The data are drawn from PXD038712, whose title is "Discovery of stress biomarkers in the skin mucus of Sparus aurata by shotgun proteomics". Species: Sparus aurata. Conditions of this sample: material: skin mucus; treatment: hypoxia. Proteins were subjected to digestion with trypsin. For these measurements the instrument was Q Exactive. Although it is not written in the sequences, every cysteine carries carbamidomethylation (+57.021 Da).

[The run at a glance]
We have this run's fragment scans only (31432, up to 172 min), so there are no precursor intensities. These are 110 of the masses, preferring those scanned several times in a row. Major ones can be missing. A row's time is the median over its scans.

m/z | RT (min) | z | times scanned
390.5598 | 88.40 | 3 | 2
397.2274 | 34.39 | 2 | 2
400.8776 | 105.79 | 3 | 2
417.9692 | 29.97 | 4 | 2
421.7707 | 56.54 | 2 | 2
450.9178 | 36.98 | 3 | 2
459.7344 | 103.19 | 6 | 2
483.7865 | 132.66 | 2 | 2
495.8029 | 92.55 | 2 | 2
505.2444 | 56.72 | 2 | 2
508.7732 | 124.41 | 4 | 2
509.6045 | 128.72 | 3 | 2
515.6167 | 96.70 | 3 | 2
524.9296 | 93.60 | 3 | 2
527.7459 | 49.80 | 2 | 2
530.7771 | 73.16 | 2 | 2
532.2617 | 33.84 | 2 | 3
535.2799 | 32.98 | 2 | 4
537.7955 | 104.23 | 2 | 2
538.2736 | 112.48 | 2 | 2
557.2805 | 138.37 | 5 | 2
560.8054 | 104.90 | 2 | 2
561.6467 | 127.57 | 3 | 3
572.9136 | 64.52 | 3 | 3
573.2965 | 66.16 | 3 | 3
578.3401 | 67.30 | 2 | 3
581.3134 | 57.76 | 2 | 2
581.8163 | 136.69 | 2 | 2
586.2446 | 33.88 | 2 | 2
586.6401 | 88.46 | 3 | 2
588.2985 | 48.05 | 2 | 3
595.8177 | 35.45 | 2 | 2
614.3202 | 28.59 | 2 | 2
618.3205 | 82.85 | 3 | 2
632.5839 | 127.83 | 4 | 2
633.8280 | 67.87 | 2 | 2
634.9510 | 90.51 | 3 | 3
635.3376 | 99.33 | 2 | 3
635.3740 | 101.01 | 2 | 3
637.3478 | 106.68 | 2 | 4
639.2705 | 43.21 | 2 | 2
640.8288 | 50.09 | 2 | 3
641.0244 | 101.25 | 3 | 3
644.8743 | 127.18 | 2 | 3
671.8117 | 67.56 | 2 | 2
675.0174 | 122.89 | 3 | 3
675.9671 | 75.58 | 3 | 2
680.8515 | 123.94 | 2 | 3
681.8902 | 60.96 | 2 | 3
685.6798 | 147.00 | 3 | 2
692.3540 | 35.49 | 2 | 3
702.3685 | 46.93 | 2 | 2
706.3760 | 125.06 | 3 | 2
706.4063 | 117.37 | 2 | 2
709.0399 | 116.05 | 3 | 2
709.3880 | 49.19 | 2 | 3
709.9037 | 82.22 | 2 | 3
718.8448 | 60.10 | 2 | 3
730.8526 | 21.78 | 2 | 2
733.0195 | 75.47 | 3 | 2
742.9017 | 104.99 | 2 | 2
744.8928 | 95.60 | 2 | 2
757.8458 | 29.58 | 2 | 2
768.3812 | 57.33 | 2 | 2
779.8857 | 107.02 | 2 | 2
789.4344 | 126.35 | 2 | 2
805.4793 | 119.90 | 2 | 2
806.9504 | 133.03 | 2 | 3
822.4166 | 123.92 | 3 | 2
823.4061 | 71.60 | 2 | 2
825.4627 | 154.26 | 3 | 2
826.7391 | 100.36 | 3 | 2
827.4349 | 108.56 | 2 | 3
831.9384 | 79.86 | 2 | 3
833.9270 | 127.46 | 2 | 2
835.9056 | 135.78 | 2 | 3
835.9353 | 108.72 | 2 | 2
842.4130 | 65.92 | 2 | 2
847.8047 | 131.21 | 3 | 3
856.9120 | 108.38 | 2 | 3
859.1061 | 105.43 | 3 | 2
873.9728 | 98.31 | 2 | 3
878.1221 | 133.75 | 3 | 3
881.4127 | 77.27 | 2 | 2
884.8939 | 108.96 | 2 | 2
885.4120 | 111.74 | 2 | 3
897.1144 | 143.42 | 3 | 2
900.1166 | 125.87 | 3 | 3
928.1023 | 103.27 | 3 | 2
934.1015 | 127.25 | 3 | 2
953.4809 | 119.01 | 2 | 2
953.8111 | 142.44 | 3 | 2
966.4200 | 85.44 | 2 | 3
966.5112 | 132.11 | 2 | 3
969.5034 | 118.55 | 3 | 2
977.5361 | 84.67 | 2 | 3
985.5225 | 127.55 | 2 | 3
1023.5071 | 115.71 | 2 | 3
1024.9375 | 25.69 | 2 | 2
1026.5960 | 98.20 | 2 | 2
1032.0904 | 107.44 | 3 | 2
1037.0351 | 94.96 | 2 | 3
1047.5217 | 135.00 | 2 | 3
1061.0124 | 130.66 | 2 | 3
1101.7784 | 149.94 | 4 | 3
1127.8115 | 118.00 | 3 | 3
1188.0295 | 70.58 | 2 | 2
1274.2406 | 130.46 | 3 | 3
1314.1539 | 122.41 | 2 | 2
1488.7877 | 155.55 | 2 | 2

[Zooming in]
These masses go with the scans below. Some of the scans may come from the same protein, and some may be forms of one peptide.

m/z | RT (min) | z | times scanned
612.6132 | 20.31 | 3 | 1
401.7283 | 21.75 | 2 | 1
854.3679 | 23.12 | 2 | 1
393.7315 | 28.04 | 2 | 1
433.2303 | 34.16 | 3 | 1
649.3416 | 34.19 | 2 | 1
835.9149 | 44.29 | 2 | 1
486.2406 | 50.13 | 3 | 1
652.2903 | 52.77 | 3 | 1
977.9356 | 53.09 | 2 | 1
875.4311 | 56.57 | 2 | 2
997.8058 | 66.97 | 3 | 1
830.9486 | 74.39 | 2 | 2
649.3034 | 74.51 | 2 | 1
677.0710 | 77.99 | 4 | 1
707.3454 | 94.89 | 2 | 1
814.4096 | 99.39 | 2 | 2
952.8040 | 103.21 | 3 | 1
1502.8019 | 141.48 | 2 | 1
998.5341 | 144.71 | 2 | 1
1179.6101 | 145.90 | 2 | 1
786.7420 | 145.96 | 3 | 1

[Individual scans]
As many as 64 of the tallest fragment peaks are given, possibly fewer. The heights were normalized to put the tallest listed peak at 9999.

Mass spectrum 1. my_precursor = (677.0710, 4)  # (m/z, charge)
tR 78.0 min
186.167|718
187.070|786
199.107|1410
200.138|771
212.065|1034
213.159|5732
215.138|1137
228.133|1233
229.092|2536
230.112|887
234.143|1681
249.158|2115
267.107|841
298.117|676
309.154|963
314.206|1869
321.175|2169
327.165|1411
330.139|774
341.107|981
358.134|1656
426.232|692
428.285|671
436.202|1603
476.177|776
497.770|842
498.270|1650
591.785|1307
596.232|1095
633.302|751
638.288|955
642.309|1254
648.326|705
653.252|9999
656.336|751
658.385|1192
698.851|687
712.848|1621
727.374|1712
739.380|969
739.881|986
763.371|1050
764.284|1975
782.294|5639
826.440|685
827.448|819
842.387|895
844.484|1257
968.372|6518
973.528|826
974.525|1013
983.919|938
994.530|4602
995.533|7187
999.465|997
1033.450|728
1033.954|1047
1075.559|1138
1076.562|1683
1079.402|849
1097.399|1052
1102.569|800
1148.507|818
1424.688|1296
What each peak is:
- 234.143: y2
- 321.175: y3
- 436.202: y4
- 596.232: y5
- 653.252: y6
- 782.294: y7
- 968.372: y8
- 983.919: y16²⁺
- 1033.450: y17²⁺
- 213.159: b2
- 314.206: b3
- 764.284: y7-H2O
- 476.177: y8-NH3²⁺
- 1079.402: y9-H2O
- 739.380: b13-H2O²⁺
- 187.070: int(EG)
- 199.107: int(TP)
- 200.138: int(QV-CO)
- 215.138: int(LT)
- 228.133: int(QV)
- 230.112: int(TQ)
- 309.154: int(PTQ-H2O)
- 327.165: int(PTQ)
- 426.232: int(PTQV)
- 739.881: b13-H2O²⁺ M+1
- 1033.954: y17²⁺ M+1
Ranked matches:
* VLTPTQVQNRPTCIEWEGCDSSK [confident]
Source protein: Phosphatidylethanolamine binding protein 1 (pebp1, A0A671XG20)

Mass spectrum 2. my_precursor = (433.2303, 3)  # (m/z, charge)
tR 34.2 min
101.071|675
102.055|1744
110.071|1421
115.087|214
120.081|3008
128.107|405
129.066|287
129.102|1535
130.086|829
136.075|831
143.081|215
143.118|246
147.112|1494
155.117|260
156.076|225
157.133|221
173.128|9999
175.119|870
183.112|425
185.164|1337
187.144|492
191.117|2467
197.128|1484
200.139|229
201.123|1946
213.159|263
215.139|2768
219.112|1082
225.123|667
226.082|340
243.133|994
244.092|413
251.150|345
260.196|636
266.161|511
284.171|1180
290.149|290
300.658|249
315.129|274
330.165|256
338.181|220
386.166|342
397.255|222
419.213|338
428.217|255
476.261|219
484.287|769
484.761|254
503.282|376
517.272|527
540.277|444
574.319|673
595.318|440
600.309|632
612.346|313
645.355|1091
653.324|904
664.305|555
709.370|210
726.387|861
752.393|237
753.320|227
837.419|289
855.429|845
What each peak is:
- 147.112: y1
- 284.171: y2
- 397.255: y3
- 484.287: y4
- 612.346: y5
- 726.387: y6
- 855.429: y7
- 428.217: y7²⁺
- 484.761: y8²⁺
- 201.123: b2
- 330.165: b3
- 129.102: y1-H2O
- 130.086: y1-NH3
- 266.161: y2-H2O
- 595.318: y5-NH3
- 837.419: y7-H2O
- 419.213: y7-H2O²⁺
- 540.277: y9-H2O²⁺
- 183.112: b2-H2O
- 173.128: a2
- 215.139: int(LE-CO)
- 225.123: int(LE-H2O)
- 226.082: int(EN-H2O)
- 243.133: int(LE)
- 244.092: int(EN)
- 251.150: int(LH)
- 338.181: int(SLH)
- 101.071: Q immonium
- 102.055: E immonium
- 110.071: H immonium
Ranked matches:
* SLELENQSLHK [confident]
Source protein: Eukaryotic translation elongation factor 1 delta b (guanine nucleotide exchange protein) (EEF1D, A0A671VTI6)

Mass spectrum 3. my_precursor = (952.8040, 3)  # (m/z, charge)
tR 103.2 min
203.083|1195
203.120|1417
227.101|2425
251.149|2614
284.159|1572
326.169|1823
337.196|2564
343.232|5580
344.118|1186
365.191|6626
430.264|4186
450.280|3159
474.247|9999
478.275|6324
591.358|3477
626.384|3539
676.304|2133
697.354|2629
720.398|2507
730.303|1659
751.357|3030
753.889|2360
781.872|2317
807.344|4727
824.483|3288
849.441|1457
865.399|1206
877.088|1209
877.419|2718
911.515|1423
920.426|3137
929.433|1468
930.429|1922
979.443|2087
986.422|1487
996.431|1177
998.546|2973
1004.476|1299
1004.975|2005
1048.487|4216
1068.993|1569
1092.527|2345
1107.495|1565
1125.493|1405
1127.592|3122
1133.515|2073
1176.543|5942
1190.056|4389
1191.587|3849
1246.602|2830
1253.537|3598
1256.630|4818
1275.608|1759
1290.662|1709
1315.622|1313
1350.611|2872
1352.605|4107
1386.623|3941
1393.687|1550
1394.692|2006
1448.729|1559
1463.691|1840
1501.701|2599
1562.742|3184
What each peak is:
- 343.232: y3
- 430.264: y4
- 626.384: y6
- 824.483: y8
- 911.515: y9
- 998.546: y10
- 1127.592: y11
- 1256.630: y12
- 1393.687: y13
- 697.354: y13²⁺
- 753.889: y14²⁺
- 1004.476: y19²⁺
- 1068.993: y20²⁺
- 1133.515: y21²⁺
- 1190.056: y22²⁺
- 1246.602: y23²⁺
- 877.088: y24³⁺
- 365.191: b4
- 478.275: b5
- 591.358: b6
- 720.398: b7
- 849.441: b8
- 1350.611: b13
- 1463.691: b14
- 865.399: b16²⁺
- 337.196: a4
- 450.280: a5
- 251.149: int(HL)
- 284.159: int(PVS)
- 877.419: y24³⁺ M+1
- 1004.975: y19²⁺ M+1
- 1394.692: y13 M+1
Ranked matches:
* GAVHLLEEGEEADLHEESSPTPVSPVK [confident]
Source protein: protein-serine/threonine phosphatase (SSH3, A0A671WYH6)
Apparently also in the isolation window: AMSDPEVQQIMSDPAMR/2 at m/z 953.42, with b2 203.083, y4 474.247, y6 676.304, b7 730.303, y7 807.344, y8 920.426, b9 986.422, y9 1048.487, y10 1176.543, y11 1275.608, y13 1501.701

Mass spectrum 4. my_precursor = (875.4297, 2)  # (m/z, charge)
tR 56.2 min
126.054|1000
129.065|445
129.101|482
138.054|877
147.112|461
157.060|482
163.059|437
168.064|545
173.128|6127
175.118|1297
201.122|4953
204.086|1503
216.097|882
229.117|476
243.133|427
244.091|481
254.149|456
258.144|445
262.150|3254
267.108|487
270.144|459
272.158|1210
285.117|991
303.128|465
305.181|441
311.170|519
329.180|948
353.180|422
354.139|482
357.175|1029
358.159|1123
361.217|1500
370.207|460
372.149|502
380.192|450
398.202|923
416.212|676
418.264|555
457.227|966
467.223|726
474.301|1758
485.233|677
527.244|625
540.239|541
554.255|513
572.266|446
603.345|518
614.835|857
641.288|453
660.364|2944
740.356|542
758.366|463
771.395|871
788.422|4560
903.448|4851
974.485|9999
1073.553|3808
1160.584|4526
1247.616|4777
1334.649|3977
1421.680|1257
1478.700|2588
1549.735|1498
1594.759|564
What each peak is:
- 175.118: y1
- 262.150: y2
- 361.217: y3
- 474.301: y4
- 603.345: y5
- 660.364: y6
- 788.422: y7
- 903.448: y8
- 974.485: y9
- 1073.553: y10
- 1160.584: y11
- 1247.616: y12
- 1334.649: y13
- 1421.680: y14
- 1478.700: y15
- 1549.735: y16
- 201.122: b2
- 272.158: b3
- 329.180: b4
- 416.212: b5
- 771.395: y7-NH3
- 254.149: b3-H2O
- 311.170: b4-H2O
- 398.202: b5-H2O
- 485.233: b6-H2O
- 572.266: b7-H2O
- 758.366: b9-H2O
- 173.128: a2
- 129.065: int(AG)
- 216.097: int(AGS)
- 243.133: int(EL)
- 244.091: int(DQ)
- 258.144: int(SVA)
- 303.128: int(AGSS)
- 372.149: int(ADQG)
Ranked matches:
* SLAGSSSSVADQGELVSR [fairly confident]
Source protein: Eukaryotic translation elongation factor 1 delta b (guanine nucleotide exchange protein) (EEF1D, A0A671VTI6)

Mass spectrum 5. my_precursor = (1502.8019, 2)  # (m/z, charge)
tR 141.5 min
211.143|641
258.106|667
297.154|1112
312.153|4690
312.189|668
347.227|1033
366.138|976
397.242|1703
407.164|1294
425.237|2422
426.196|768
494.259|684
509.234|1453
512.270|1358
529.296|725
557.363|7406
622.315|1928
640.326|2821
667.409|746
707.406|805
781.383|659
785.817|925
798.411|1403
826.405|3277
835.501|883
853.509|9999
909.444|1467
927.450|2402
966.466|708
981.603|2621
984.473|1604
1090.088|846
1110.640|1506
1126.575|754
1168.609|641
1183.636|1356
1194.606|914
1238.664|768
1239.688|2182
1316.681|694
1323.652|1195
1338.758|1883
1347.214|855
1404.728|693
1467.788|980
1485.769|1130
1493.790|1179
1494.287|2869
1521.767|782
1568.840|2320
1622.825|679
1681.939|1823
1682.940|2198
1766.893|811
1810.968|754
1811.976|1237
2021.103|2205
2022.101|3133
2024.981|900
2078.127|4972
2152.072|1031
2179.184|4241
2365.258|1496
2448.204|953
What each peak is:
- 347.227: y3
- 557.363: y5
- 853.509: y8
- 981.603: y9
- 1110.640: y10
- 1239.688: y11
- 1338.758: y12
- 1467.788: y13
- 1568.840: y14
- 1681.939: y15
- 1810.968: y16
- 2021.103: y18
- 2078.127: y19
- 2179.184: y20
- 1090.088: y20²⁺
- 2365.258: y21
- 1347.214: y24²⁺
- 1404.728: y25²⁺
- 312.153: b3
- 425.237: b4
- 512.270: b5
- 640.326: b6
- 826.405: b7
- 927.450: b8
- 984.473: b9
- 1194.606: b11
- 1323.652: b12
- 2152.072: b19
- 2448.204: b22
- 667.409: y6-H2O
- 835.501: y8-H2O
- 494.259: b5-H2O
- 622.315: b6-H2O
- 909.444: b8-H2O
- 966.466: b9-H2O
- 397.242: a4
- 798.411: a7
- 1493.790: p-H2O²⁺
- 1494.287: p-NH3²⁺
- 211.143: int(PL)
- 297.154: int(PAQ)
- 312.189: int(PLT)
- 1682.940: y15 M+1
- 1811.976: y16 M+1
- 2022.101: y18 M+1
Ranked matches:
* PVDLSQWTGPLELTEVEEKPAQPLTVK [confident]
Source protein: Phosphatidylethanolamine binding protein 1 (pebp1, A0A671XG20)

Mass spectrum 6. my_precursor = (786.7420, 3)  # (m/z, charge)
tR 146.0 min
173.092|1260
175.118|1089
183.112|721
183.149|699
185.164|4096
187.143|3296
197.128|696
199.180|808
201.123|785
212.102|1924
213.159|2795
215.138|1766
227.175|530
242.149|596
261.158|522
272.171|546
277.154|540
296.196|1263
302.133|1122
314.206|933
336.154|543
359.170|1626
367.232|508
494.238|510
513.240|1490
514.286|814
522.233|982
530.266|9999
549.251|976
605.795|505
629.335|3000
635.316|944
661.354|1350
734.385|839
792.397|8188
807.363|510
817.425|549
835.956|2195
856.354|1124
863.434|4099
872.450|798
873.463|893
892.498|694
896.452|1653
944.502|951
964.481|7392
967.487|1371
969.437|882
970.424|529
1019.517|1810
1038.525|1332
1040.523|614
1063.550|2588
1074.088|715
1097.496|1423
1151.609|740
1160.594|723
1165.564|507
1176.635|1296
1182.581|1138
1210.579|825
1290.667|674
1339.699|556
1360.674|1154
What each peak is:
- 175.118: y1
- 530.266: y5
- 629.335: y6
- 792.397: y7
- 863.434: y8
- 964.481: y9
- 1063.550: y10
- 1176.635: y11
- 1339.699: y12
- 213.159: b2
- 314.206: b3
- 514.286: b5
- 661.354: b6
- 872.450: b8
- 1019.517: b9
- 1182.581: b10
- 513.240: y5-NH3
- 296.196: b3-H2O
- 367.232: b4-H2O
- 185.164: a2
- 173.092: int(TA)
- 183.112: int(VT-H2O)
- 187.143: int(IT-CO)
- 197.128: int(VP)
- 201.123: int(VT)
- 212.102: int(PN)
- 215.138: int(IT)
- 277.154: int(YL)
- 302.133: int(TAE)
- 336.154: int(TAY)
- 359.170: int(FPN)
- 522.233: int(PNFY)
- 635.316: int(PNFYL)
- 734.385: int(PNFYLV)
Ranked matches:
* VITAEFPNFYLVTAYVPNSGR [confident]
Source protein: DNA-(apurinic or apyrimidinic site) endonuclease (APEX1, A0A671VI81)

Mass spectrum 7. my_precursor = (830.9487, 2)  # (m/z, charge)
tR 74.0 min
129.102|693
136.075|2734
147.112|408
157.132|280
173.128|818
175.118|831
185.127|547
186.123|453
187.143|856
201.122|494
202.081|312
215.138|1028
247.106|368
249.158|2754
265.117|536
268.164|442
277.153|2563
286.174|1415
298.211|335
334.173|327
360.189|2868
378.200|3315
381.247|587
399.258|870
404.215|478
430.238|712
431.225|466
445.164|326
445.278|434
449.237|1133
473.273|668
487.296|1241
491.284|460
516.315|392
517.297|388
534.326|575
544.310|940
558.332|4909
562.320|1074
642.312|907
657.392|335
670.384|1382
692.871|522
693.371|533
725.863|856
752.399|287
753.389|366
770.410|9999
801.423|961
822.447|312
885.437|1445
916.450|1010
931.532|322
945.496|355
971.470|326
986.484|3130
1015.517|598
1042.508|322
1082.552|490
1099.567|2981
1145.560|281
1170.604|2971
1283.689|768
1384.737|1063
What each peak is:
- 147.112: y1
- 487.296: y4
- 558.332: y5
- 770.410: y7
- 885.437: y8
- 986.484: y9
- 1099.567: y10
- 1170.604: y11
- 1283.689: y12
- 1384.737: y13
- 692.871: y13²⁺
- 277.153: b2
- 378.200: b3
- 491.284: b4
- 562.320: b5
- 129.102: y1-H2O
- 752.399: y7-H2O
- 753.389: y7-NH3
- 360.189: b3-H2O
- 473.273: b4-H2O
- 544.310: b5-H2O
- 657.392: b6-H2O
- 249.158: a2
- 534.326: a5
- 157.132: int(LA-CO)
- 185.127: int(LA)
- 187.143: int(TL-CO)
- 215.138: int(TL)
- 247.106: int(YT-H2O)
- 265.117: int(YT)
- 268.164: int(TLA-H2O)
- 286.174: int(TLA)
- 298.211: int(LAL)
- 399.258: int(TLAL)
- 449.237: int(YTLA)
- 136.075: Y immonium
- 693.371: y13²⁺ M+1
Ranked matches:
* LYTLALTDPDAPSRK [confident]
Source protein: Phosphatidylethanolamine binding protein 1 (pebp1, A0A671XG20)

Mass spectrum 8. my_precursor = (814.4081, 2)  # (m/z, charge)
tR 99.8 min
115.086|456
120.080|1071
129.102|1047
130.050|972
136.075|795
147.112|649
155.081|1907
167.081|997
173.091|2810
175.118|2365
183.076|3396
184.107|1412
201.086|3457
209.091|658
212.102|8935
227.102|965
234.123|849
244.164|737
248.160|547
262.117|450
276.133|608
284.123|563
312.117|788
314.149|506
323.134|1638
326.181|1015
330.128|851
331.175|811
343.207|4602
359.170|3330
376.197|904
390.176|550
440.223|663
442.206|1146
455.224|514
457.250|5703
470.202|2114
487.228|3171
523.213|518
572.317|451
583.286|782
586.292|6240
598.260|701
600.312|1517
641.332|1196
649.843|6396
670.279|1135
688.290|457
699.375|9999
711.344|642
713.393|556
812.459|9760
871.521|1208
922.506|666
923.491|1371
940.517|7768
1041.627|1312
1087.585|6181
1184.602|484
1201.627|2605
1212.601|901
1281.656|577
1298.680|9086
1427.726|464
What each peak is:
- 175.118: y1
- 343.207: y3
- 457.250: y4
- 586.292: y5
- 699.375: y6
- 812.459: y7
- 940.517: y8
- 1087.585: y9
- 1201.627: y10
- 1298.680: y11
- 649.843: y11²⁺
- 1427.726: y12
- 201.086: b2
- 330.128: b3
- 688.290: b6
- 326.181: y3-NH3
- 440.223: y4-NH3
- 922.506: y8-H2O
- 923.491: y8-NH3
- 1184.602: y10-NH3
- 1281.656: y11-NH3
- 641.332: y11-NH3²⁺
- 183.076: b2-H2O
- 312.117: b3-H2O
- 523.213: b5-H2O
- 670.279: b6-H2O
- 173.091: a2
- 184.107: int(PN-CO)
- 209.091: int(EP-H2O)
- 212.102: int(PN)
- 227.102: int(EP)
- 234.123: int(NF-CO)
- 262.117: int(NF)
- 276.133: int(FQ)
- 359.170: int(PNF)
- 390.176: int(NFQ)
- 487.228: int(PNFQ)
- 600.312: int(PNFQL)
- 713.393: int(PNFQLL)
- 120.080: F immonium
Ranked matches:
* EAEPNFQLLENPAR [confident]
Source protein: 26S proteasome non-ATPase regulatory subunit 1 (PSMD1, A0A671Z486)

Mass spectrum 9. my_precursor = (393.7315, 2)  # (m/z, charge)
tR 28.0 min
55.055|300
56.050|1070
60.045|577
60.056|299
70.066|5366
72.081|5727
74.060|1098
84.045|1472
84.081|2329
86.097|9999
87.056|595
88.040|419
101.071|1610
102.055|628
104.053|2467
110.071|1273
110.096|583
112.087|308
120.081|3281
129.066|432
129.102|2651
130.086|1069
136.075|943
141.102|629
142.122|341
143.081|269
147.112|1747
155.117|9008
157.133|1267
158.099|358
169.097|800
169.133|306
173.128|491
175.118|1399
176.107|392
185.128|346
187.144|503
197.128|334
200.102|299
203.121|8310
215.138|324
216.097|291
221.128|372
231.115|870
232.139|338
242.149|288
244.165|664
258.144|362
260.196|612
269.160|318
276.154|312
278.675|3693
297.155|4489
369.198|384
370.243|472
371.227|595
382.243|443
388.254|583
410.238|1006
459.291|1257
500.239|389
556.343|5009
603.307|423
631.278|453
What each peak is:
- 147.112: y1
- 260.196: y2
- 388.254: y3
- 459.291: y4
- 556.343: y5
- 278.675: y5²⁺
- 231.115: b2
- 129.102: y1-H2O
- 130.086: y1-NH3
- 370.243: y3-H2O
- 371.227: y3-NH3
- 203.121: a2
- 141.102: int(PA-CO)
- 169.097: int(PA)
- 200.102: int(AQ)
- 242.149: int(QL)
- 297.155: int(PAQ)
- 410.238: int(PAQL)
- 70.066: P immonium
- 72.081: V immonium
- 84.045: Q-NH3 immonium
- 84.081: K-NH3 immonium
- 86.097: L/I immonium
- 101.071: Q immonium
- 104.053: M immonium
Ranked matches:
* VMPAQLK [confident]
Source protein: 26S proteasome non-ATPase regulatory subunit 1 (PSMD1, A0A671Z486)

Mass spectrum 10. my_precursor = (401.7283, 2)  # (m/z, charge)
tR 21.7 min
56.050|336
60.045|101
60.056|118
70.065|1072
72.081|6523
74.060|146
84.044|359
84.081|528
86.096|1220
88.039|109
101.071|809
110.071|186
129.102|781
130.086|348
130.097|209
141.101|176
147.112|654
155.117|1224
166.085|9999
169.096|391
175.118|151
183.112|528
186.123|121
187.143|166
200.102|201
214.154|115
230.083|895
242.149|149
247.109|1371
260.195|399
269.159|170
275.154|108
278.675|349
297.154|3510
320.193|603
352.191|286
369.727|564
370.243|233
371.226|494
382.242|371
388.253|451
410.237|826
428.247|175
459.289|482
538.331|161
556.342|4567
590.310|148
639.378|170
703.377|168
Compared with scan 9, this peptide measures about 15.99 Da heavier. The peaks in common include that scan's y1, y2, y3, y4, y5 and y5²⁺. Moved by the same mass: that scan's b2 to 247.109.
What each peak is:
- 147.112: y1
- 260.195: y2
- 388.253: y3
- 459.289: y4
- 556.342: y5
- 278.675: y5²⁺
- 703.377: y6
- 352.191: y6²⁺
- 247.109: b2
- 129.102: y1-H2O
- 130.086: y1-NH3
- 370.243: y3-H2O
- 371.226: y3-NH3
- 639.378: y6-CH4SO
- 320.193: y6-CH4SO²⁺
- 183.112: b2-CH4SO
- 369.727: p-CH4SO²⁺
- 141.101: int(PA-CO)
- 169.096: int(PA)
- 200.102: int(AQ)
- 214.154: int(QL-CO)
- 242.149: int(QL)
- 297.154: int(PAQ)
- 410.237: int(PAQL)
- 70.065: P immonium
- 72.081: V immonium
- 84.044: Q-NH3 immonium
- 84.081: K-NH3 immonium
- 86.096: L/I immonium
- 101.071: Q immonium
Ranked matches:
* VM(+15.99)PAQLK [confident]
Source protein: 26S proteasome non-ATPase regulatory subunit 1 (PSMD1, A0A671Z486)

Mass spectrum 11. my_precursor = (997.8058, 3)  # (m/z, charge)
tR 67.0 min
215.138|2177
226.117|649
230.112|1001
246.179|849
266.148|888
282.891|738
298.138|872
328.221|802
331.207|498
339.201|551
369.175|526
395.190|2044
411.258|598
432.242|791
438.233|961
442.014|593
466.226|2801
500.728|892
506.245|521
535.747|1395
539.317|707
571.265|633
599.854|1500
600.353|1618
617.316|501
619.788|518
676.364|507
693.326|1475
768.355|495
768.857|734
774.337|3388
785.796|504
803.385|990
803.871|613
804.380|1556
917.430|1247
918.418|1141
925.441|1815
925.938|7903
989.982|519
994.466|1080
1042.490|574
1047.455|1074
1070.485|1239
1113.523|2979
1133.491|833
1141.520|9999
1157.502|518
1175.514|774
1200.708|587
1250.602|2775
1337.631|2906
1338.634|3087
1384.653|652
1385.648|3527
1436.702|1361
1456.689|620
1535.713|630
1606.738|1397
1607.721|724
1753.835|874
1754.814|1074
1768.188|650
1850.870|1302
What each peak is:
- 246.179: y2
- 432.242: y4
- 617.316: y6
- 803.385: y8
- 918.418: y9
- 1047.455: y10
- 1175.514: y11
- 1385.648: y13
- 693.326: y13²⁺
- 1456.689: y14
- 1753.835: y17
- 1850.870: y18
- 925.938: y18²⁺
- 774.337: b6
- 1070.485: b9
- 535.747: b9²⁺
- 1141.520: b10
- 571.265: b10²⁺
- 619.788: b11²⁺
- 1535.713: b14
- 768.355: b14²⁺
- 1606.738: b15
- 803.871: b15²⁺
- 1157.502: y11-H2O
- 917.430: y18-NH3²⁺
- 1042.490: a9
- 1113.523: a10
- 226.117: int(PQ)
- 266.148: int(APP)
- 298.138: int(PAE)
- 339.201: int(PIQ)
- 369.175: int(PAEA)
- 395.190: int(PPAE)
- 466.226: int(PPAEA)
- 768.857: b14²⁺ M+1
Ranked matches:
* FPEREDPQAAPPAEAPIQEN(+0.98)GEANGEVK [leaning]
Source protein: Vigilin (HDLBP, A0A671VJ82), if the peptide is right

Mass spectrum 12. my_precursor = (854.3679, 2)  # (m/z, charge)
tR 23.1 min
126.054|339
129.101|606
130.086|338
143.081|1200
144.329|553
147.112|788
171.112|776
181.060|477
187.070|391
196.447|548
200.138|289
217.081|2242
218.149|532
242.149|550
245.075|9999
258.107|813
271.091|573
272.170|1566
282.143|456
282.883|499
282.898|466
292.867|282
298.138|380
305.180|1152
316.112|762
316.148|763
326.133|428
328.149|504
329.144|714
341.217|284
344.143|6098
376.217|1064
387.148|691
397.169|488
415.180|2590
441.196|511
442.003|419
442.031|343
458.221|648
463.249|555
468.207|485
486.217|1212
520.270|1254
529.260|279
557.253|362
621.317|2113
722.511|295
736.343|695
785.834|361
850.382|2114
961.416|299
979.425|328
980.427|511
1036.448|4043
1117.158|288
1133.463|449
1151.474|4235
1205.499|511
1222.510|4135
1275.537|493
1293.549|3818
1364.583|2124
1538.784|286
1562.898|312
What each peak is:
- 147.112: y1
- 218.149: y2
- 305.180: y3
- 376.217: y4
- 463.249: y5
- 520.270: y6
- 621.317: y7
- 736.343: y8
- 850.382: y9
- 979.425: y10
- 1036.448: y11
- 1151.474: y12
- 1222.510: y13
- 1293.549: y14
- 1364.583: y15
- 245.075: b2
- 344.143: b3
- 415.180: b4
- 486.217: b5
- 557.253: b6
- 129.101: y1-H2O
- 130.086: y1-NH3
- 200.138: y2-H2O
- 961.416: y10-H2O
- 1133.463: y12-H2O
- 1275.537: y14-H2O
- 326.133: b3-H2O
- 397.169: b4-H2O
- 468.207: b5-H2O
- 217.081: a2
- 316.148: a3
- 458.221: a5
- 529.260: a6
- 143.081: int(AA)
- 171.112: int(VA)
- 187.070: int(AD)
- 242.149: int(VAA)
- 258.107: int(AAD)
- 329.144: int(AAAD)
Ranked matches:
* DEVAAADGENDTGSASAK [confident]
Source protein: DNA-(apurinic or apyrimidinic site) endonuclease (APEX1, A0A671VI81)

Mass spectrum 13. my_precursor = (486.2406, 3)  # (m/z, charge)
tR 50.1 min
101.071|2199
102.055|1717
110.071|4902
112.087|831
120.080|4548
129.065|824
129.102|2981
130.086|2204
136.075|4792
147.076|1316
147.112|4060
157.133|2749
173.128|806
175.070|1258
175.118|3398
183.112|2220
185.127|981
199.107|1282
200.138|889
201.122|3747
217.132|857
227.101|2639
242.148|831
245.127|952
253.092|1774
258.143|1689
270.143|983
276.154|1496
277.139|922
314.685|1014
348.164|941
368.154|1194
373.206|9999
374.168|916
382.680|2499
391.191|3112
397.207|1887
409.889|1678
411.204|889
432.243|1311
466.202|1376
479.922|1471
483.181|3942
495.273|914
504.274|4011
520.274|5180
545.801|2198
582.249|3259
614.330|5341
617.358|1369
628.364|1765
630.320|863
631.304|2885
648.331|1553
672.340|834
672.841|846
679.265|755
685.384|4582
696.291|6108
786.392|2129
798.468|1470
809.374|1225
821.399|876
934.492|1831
What each peak is:
- 147.112: y1
- 276.154: y2
- 373.206: y3
- 520.274: y4
- 648.331: y5
- 368.154: b3
- 483.181: b4
- 582.249: b5
- 696.291: b6
- 809.374: b7
- 129.102: y1-H2O
- 130.086: y1-NH3
- 258.143: y2-H2O
- 630.320: y5-H2O
- 631.304: y5-NH3
- 679.265: b6-NH3
- 374.168: int(FPE)
- 466.202: int(HDVN)
- 101.071: Q immonium
- 102.055: E immonium
- 110.071: H immonium
- 120.080: F immonium
Ranked matches:
* TEHDVNIQFPEK [confident]
Source protein: Vigilin (HDLBP, A0A671VJ82)
Apparently also in the isolation window: EVHRPGYLLSER/3 at m/z 485.93, with y1 175.118, y3 391.191, y4 504.274, y5 617.358, y8 934.492

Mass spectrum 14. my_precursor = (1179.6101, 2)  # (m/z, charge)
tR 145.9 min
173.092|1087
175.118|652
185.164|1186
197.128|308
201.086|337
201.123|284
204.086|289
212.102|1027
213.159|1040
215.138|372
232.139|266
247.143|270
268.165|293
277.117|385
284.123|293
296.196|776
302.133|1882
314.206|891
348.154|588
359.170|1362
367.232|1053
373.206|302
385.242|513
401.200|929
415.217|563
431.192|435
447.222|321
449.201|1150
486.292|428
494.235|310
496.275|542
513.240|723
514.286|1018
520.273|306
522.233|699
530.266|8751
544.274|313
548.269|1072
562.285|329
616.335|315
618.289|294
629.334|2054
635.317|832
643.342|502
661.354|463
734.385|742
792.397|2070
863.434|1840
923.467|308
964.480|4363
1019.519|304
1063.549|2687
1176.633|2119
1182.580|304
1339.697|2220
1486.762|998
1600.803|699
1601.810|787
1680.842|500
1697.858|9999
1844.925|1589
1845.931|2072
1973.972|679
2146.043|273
The same neutral mass as scan 6, in a different charge state and at about the same time. The peaks in common include that scan's y5, y6, y7, y8, y9, y10, y11 and y12.
What each peak is:
- 175.118: y1
- 232.139: y2
- 530.266: y5
- 629.334: y6
- 792.397: y7
- 863.434: y8
- 964.480: y9
- 1063.549: y10
- 1176.633: y11
- 1339.697: y12
- 1486.762: y13
- 1600.803: y14
- 1697.858: y15
- 1844.925: y16
- 1973.972: y17
- 2146.043: y19
- 213.159: b2
- 314.206: b3
- 385.242: b4
- 514.286: b5
- 661.354: b6
- 1019.519: b9
- 1182.580: b10
- 513.240: y5-NH3
- 1680.842: y15-NH3
- 296.196: b3-H2O
- 367.232: b4-H2O
- 496.275: b5-H2O
- 643.342: b6-H2O
- 185.164: a2
- 486.292: a5
- 173.092: int(TA)
- 197.128: int(VP)
- 201.086: int(AE)
- 201.123: int(VT)
- 212.102: int(PN)
- 215.138: int(IT)
- 277.117: int(EF)
- 284.123: int(TAE-H2O)
- 302.133: int(TAE)
- 348.154: int(AEF)
- 359.170: int(FPN)
- 415.217: int(ITAE)
- 449.201: int(TAEF)
- 522.233: int(PNFY)
- 635.317: int(PNFYL)
- 734.385: int(PNFYLV)
- 1601.810: y14 M+1
- 1845.931: y16 M+1
Ranked matches:
* VITAEFPNFYLVTAYVPNSGR [confident]
Source protein: DNA-(apurinic or apyrimidinic site) endonuclease (APEX1, A0A671VI81)

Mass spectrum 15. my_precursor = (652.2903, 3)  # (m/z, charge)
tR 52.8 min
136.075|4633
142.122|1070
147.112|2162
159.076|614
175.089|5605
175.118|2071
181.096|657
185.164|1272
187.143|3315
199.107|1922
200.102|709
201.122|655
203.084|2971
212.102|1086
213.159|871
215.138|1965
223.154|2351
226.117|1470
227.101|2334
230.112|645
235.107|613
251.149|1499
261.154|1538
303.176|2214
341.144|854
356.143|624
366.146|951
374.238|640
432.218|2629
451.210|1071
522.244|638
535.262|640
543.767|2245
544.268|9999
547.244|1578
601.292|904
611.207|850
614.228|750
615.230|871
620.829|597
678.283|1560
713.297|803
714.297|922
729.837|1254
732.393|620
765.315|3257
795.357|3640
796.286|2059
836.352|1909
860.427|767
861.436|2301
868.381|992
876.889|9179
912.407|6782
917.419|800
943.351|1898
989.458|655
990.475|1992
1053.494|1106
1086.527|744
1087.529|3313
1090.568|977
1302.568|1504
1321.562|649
What each peak is:
- 175.118: y1
- 303.176: y2
- 432.218: y3
- 547.244: y4
- 678.283: y5
- 765.315: y6
- 836.352: y7
- 1302.568: y13
- 729.837: y14²⁺
- 795.357: y15²⁺
- 876.889: y16²⁺
- 912.407: y17²⁺
- 203.084: b2
- 366.146: b3
- 868.381: y16-NH3²⁺
- 175.089: a2
- 159.076: int(SA)
- 212.102: int(PGG)
- 230.112: int(SAA)
- 235.107: int(AY)
- 451.210: int(YMR)
- 522.244: int(AYMR)
- 136.075: Y immonium
Ranked matches:
* MAYMRPPGGSAASMDEQR [confident]
Source protein: Vigilin (HDLBP, A0A671VJ82)

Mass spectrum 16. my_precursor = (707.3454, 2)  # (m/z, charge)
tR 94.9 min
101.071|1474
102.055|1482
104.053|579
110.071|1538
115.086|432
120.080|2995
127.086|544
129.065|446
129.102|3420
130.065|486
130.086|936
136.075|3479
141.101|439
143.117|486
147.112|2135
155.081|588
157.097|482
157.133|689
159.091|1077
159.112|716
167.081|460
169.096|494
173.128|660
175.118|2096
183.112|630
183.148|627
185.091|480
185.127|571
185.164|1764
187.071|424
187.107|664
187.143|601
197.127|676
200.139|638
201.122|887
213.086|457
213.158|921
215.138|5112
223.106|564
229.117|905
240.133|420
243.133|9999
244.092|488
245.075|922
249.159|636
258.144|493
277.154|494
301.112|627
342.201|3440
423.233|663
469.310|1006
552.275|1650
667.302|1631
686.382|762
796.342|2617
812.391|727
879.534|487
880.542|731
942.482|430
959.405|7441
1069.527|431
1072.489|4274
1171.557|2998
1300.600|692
What each peak is:
- 175.118: y1
- 423.233: y3
- 552.275: y4
- 667.302: y5
- 796.342: y6
- 959.405: y7
- 1072.489: y8
- 1171.557: y9
- 1300.600: y10
- 243.133: b2
- 342.201: b3
- 215.138: a2
- 185.164: int(VL-CO)
- 201.122: int(EV-CO)
- 213.158: int(VL)
- 229.117: int(EV)
- 245.075: int(ED)
- 249.159: int(LY-CO)
- 277.154: int(LY)
- 102.055: E immonium
- 120.080: F immonium
- 136.075: Y immonium
Ranked matches:
* IEVLYEDETFR [confident]
Source protein: 26S proteasome non-ATPase regulatory subunit 1 (PSMD1, A0A671Z486)

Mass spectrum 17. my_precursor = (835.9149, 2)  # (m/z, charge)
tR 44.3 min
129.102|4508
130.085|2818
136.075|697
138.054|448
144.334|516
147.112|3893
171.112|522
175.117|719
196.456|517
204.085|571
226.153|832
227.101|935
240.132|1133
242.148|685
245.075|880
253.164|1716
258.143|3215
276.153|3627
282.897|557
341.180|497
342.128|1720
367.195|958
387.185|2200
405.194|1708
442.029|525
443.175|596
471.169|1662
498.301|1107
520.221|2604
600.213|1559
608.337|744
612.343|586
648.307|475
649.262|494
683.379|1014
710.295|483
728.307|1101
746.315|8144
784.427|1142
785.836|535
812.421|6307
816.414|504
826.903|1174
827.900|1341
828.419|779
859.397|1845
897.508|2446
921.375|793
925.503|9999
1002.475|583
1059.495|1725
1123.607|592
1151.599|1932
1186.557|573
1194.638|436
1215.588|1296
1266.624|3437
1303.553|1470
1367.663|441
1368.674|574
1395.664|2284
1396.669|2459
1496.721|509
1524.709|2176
What each peak is:
- 147.112: y1
- 276.153: y2
- 405.194: y3
- 520.221: y4
- 649.262: y5
- 746.315: y6
- 859.397: y7
- 498.301: b4
- 612.343: b5
- 683.379: b6
- 812.421: b7
- 925.503: b8
- 1151.599: b10
- 1266.624: b11
- 1395.664: b12
- 1524.709: b13
- 129.102: y1-H2O
- 130.085: y1-NH3
- 258.143: y2-H2O
- 387.185: y3-H2O
- 728.307: y6-H2O
- 253.164: b2-NH3
- 784.427: a7
- 897.508: a8
- 1123.607: a10
- 1367.663: a12
- 1496.721: a13
- 826.903: p-H2O²⁺
- 227.101: int(PE)
- 245.075: int(ED)
- 342.128: int(PED)
- 471.169: int(PEDE)
- 600.213: int(PEDEE)
- 1368.674: a12 M+1
- 1396.669: b12 M+1
Ranked matches:
* LRVENAELPEDEEK [confident]
Source protein: 26S proteasome non-ATPase regulatory subunit 1 (PSMD1, A0A671Z486)

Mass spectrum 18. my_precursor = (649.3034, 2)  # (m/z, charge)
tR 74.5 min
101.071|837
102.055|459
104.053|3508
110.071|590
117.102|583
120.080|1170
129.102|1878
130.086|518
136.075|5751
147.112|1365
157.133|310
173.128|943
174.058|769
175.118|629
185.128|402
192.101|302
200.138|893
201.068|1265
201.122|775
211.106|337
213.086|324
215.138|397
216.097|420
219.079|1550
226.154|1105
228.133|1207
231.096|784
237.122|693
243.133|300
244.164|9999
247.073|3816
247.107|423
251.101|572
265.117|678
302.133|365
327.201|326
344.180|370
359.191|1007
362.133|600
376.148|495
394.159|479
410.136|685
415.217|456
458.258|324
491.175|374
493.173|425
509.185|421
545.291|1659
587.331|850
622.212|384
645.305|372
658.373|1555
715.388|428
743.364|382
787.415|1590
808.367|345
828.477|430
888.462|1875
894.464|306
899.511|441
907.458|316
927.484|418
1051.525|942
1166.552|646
What each peak is:
- 147.112: y1
- 244.164: y2
- 359.191: y3
- 458.258: y4
- 545.291: y5
- 658.373: y6
- 787.415: y7
- 888.462: y8
- 1051.525: y9
- 1166.552: y10
- 247.073: b2
- 410.136: b3
- 129.102: y1-H2O
- 130.086: y1-NH3
- 226.154: y2-H2O
- 493.173: b4-H2O
- 622.212: b5-H2O
- 219.079: a2
- 173.128: int(IS-CO)
- 201.122: int(IS)
- 213.086: int(DP)
- 215.138: int(EI-CO)
- 231.096: int(TE)
- 237.122: int(YT-CO)
- 243.133: int(EI)
- 247.107: int(YT-H2O)
- 265.117: int(YT)
- 302.133: int(SVD)
- 344.180: int(TEI)
- 376.148: int(YTE-H2O)
- 394.159: int(YTE)
- 415.217: int(ISVD)
- 509.185: int(DYTE)
- 102.055: E immonium
- 104.053: M immonium
- 136.075: Y immonium
Ranked matches:
* MDYTEISVDPK [confident]
Source protein: Vigilin (HDLBP, A0A671VJ82)

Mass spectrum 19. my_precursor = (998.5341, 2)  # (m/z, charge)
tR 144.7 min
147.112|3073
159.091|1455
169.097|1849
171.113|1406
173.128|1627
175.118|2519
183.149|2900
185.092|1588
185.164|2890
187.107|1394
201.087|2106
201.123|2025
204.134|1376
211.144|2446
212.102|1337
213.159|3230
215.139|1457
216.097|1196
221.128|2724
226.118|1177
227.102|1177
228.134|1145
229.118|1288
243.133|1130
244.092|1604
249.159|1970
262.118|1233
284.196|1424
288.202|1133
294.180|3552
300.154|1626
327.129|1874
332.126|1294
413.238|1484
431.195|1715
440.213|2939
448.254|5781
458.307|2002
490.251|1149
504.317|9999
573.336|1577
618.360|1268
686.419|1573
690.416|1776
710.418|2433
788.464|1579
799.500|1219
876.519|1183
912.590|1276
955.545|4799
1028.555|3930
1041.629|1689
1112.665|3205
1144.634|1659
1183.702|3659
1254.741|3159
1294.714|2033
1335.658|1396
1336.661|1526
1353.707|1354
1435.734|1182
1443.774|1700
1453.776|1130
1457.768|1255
What each peak is:
- 147.112: y1
- 294.180: y2
- 504.317: y4
- 690.416: y6
- 876.519: y8
- 1353.707: y12
- 213.159: b2
- 284.196: b3
- 413.238: b4
- 1435.734: y13-NH3
- 185.164: a2
- 300.154: int(VAE)
- 332.126: int(AEM)
- 431.195: int(VAEM)
Ranked matches:
* IVAEMVENSFSVSVPIFK [fairly confident]
Source protein: Vigilin (HDLBP, A0A671VJ82)

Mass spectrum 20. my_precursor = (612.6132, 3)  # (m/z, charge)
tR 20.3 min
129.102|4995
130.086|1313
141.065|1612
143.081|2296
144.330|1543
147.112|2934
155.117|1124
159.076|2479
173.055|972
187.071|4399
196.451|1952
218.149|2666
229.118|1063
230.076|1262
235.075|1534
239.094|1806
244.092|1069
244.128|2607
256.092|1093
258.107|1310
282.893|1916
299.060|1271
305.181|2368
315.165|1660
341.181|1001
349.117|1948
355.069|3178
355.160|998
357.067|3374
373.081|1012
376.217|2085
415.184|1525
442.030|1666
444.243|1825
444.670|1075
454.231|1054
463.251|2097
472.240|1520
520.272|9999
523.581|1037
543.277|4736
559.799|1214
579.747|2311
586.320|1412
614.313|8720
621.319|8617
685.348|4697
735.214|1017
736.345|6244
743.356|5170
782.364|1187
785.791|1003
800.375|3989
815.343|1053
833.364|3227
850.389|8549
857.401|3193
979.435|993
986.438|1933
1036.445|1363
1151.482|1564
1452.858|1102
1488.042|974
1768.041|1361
Relative to scan 12, this peptide measures about 128.10 Da heavier. Recurring here: scan 12's y5, y6, y7, y8, y9, y10, y11 and y12. Shifted by that mass: scan 12's b3 to 472.240 (b4 here), b4 to 543.277 (b5 here), b5 to 614.313 (b6 here), b6 to 685.348 (b7 here).
What each peak is:
- 147.112: y1
- 218.149: y2
- 305.181: y3
- 376.217: y4
- 463.251: y5
- 520.272: y6
- 621.319: y7
- 736.345: y8
- 850.389: y9
- 979.435: y10
- 1036.445: y11
- 1151.482: y12
- 244.128: b2
- 472.240: b4
- 543.277: b5
- 614.313: b6
- 685.348: b7
- 800.375: b8
- 857.401: b9
- 986.438: b10
- 129.102: y1-H2O
- 130.086: y1-NH3
- 833.364: y9-NH3
- 355.160: b3-H2O
- 454.231: b4-H2O
- 782.364: b8-H2O
- 444.243: a4
- 586.320: a6
- 141.065: int(TG-H2O)
- 143.081: int(AA)
- 159.076: int(TG)
- 173.055: int(DG)
- 187.071: int(AD)
- 229.118: int(EV)
- 230.076: int(ND)
- 244.092: int(EN)
- 258.107: int(AAD)
- 415.184: int(DEVA)
Ranked matches:
* KDEVAAADGENDTGSASAK [confident]
Source protein: DNA-(apurinic or apyrimidinic site) endonuclease (APEX1, A0A671VI81)

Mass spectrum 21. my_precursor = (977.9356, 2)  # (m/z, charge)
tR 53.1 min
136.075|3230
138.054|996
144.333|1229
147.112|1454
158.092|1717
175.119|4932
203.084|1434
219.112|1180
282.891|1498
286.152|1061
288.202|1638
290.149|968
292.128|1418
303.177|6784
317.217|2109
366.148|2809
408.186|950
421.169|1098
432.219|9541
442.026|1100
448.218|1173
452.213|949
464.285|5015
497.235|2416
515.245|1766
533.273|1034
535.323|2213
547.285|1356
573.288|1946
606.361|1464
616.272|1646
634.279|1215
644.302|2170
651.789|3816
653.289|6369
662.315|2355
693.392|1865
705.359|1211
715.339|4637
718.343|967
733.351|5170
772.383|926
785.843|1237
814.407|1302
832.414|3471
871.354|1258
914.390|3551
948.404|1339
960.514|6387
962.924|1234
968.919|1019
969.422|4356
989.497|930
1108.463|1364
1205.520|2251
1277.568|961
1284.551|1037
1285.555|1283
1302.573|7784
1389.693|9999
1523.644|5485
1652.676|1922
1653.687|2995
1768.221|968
The same neutral mass as scan 15, in a different charge state and at about the same time. Shared peaks include scan 15's b2, b3, y1, y2, y3 and y13.
What each peak is:
- 175.119: y1
- 303.177: y2
- 432.219: y3
- 1108.463: y11
- 1205.520: y12
- 1302.573: y13
- 651.789: y13²⁺
- 203.084: b2
- 366.148: b3
- 653.289: b5
- 1277.568: b13
- 1523.644: b15
- 1652.676: b16
- 158.092: y1-NH3
- 286.152: y2-NH3
- 1284.551: y13-H2O
- 1285.555: y13-NH3
- 968.919: p-H2O²⁺
- 969.422: p-NH3²⁺
- 136.075: Y immonium
- 1653.687: b16 M+1
Ranked matches:
* MAYMRPPGGSAASMDEQR [confident]
Source protein: Vigilin (HDLBP, A0A671VJ82)

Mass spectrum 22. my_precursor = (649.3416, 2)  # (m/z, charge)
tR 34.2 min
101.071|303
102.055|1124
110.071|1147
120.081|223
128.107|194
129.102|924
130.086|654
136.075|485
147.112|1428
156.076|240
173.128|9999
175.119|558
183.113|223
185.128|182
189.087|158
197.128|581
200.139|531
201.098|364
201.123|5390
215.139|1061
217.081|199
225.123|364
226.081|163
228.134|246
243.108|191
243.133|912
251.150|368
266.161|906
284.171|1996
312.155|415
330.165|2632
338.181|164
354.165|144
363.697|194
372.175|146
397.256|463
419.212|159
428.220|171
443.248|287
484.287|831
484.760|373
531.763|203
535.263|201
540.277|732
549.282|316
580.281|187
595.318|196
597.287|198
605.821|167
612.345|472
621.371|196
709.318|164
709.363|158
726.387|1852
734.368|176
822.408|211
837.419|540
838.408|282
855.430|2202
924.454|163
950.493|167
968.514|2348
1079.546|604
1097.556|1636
The same neutral mass as scan 2, in a different charge state and at about the same time. The peaks in common include scan 2's y2, y3, y4, y5, y6, y7, y7²⁺ and y8²⁺.
What each peak is:
- 147.112: y1
- 284.171: y2
- 397.256: y3
- 484.287: y4
- 612.345: y5
- 726.387: y6
- 363.697: y6²⁺
- 855.430: y7
- 428.220: y7²⁺
- 968.514: y8
- 484.760: y8²⁺
- 1097.556: y9
- 549.282: y9²⁺
- 605.821: y10²⁺
- 201.123: b2
- 330.165: b3
- 443.248: b4
- 129.102: y1-H2O
- 130.086: y1-NH3
- 266.161: y2-H2O
- 595.318: y5-NH3
- 709.363: y6-NH3
- 837.419: y7-H2O
- 838.408: y7-NH3
- 419.212: y7-H2O²⁺
- 1079.546: y9-H2O
- 540.277: y9-H2O²⁺
- 183.113: b2-H2O
- 312.155: b3-H2O
- 173.128: a2
- 215.139: int(LE-CO)
- 225.123: int(LE-H2O)
- 243.108: int(NQ)
- 243.133: int(LE)
- 251.150: int(LH)
- 338.181: int(SLH)
- 354.165: int(ELE-H2O)
- 372.175: int(ELE)
- 101.071: Q immonium
- 102.055: E immonium
- 110.071: H immonium
Ranked matches:
* SLELENQSLHK [confident]
Source protein: Eukaryotic translation elongation factor 1 delta b (guanine nucleotide exchange protein) (EEF1D, A0A671VTI6)

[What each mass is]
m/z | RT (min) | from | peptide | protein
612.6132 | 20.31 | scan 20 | KDEVAAADGENDTGSASAK | APEX1
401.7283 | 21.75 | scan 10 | VM(+15.99)PAQLK | PSMD1
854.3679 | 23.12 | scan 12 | DEVAAADGENDTGSASAK | APEX1
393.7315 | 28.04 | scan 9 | VMPAQLK | PSMD1
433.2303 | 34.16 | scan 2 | SLELENQSLHK | EEF1D
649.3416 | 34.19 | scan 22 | SLELENQSLHK | EEF1D
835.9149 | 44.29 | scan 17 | LRVENAELPEDEEK | PSMD1
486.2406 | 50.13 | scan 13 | TEHDVNIQFPEK | HDLBP
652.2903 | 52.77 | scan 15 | MAYMRPPGGSAASMDEQR | HDLBP
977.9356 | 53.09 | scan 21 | MAYMRPPGGSAASMDEQR | HDLBP
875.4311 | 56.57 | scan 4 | SLAGSSSSVADQGELVSR | EEF1D
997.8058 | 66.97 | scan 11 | FPEREDPQAAPPAEAPIQEN(+0.98)GEANGEVK (uncertain) | HDLBP, if the peptide is right
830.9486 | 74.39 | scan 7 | LYTLALTDPDAPSRK | pebp1
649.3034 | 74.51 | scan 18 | MDYTEISVDPK | HDLBP
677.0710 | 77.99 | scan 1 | VLTPTQVQNRPTCIEWEGCDSSK | pebp1
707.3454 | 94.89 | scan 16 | IEVLYEDETFR | PSMD1
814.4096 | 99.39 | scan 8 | EAEPNFQLLENPAR | PSMD1
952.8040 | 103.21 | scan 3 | GAVHLLEEGEEADLHEESSPTPVSPVK | SSH3
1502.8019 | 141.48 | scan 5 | PVDLSQWTGPLELTEVEEKPAQPLTVK | pebp1
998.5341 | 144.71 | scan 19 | IVAEMVENSFSVSVPIFK | HDLBP
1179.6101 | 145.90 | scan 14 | VITAEFPNFYLVTAYVPNSGR | APEX1
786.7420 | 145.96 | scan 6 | VITAEFPNFYLVTAYVPNSGR | APEX1

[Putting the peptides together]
- Scans 1, 5 and 7: 3 peptides of Phosphatidylethanolamine binding protein 1 (pebp1, A0A671XG20). These scans cover residues 2-28 and 40-77 of its 187 residues.
- Scans 2, 4 and 22: 2 peptides of Eukaryotic translation elongation factor 1 delta b (guanine nucleotide exchange protein) (EEF1D, A0A671VTI6). These scans cover residues 59-76 and 79-89 of its 270 residues.
- Scans 6, 12, 14 and 20: 3 peptides of DNA-(apurinic or apyrimidinic site) endonuclease (APEX1, A0A671VI81). These scans cover residues 66-84 and 210-230 of its 370 residues.
- Scans 8, 9, 10, 16 and 17: 4 peptides of 26S proteasome non-ATPase regulatory subunit 1 (PSMD1, A0A671Z486). These scans cover residues 45-55, 111-124 and 878-898 of its 961 residues.
- Scans 13, 15, 18, 19 and 21: 4 peptides of Vigilin (HDLBP, A0A671VJ82). These scans cover residues 439-449, 577-594, 1083-1094 and 1209-1226 of its 1274 residues. Scan 11 may belong here too.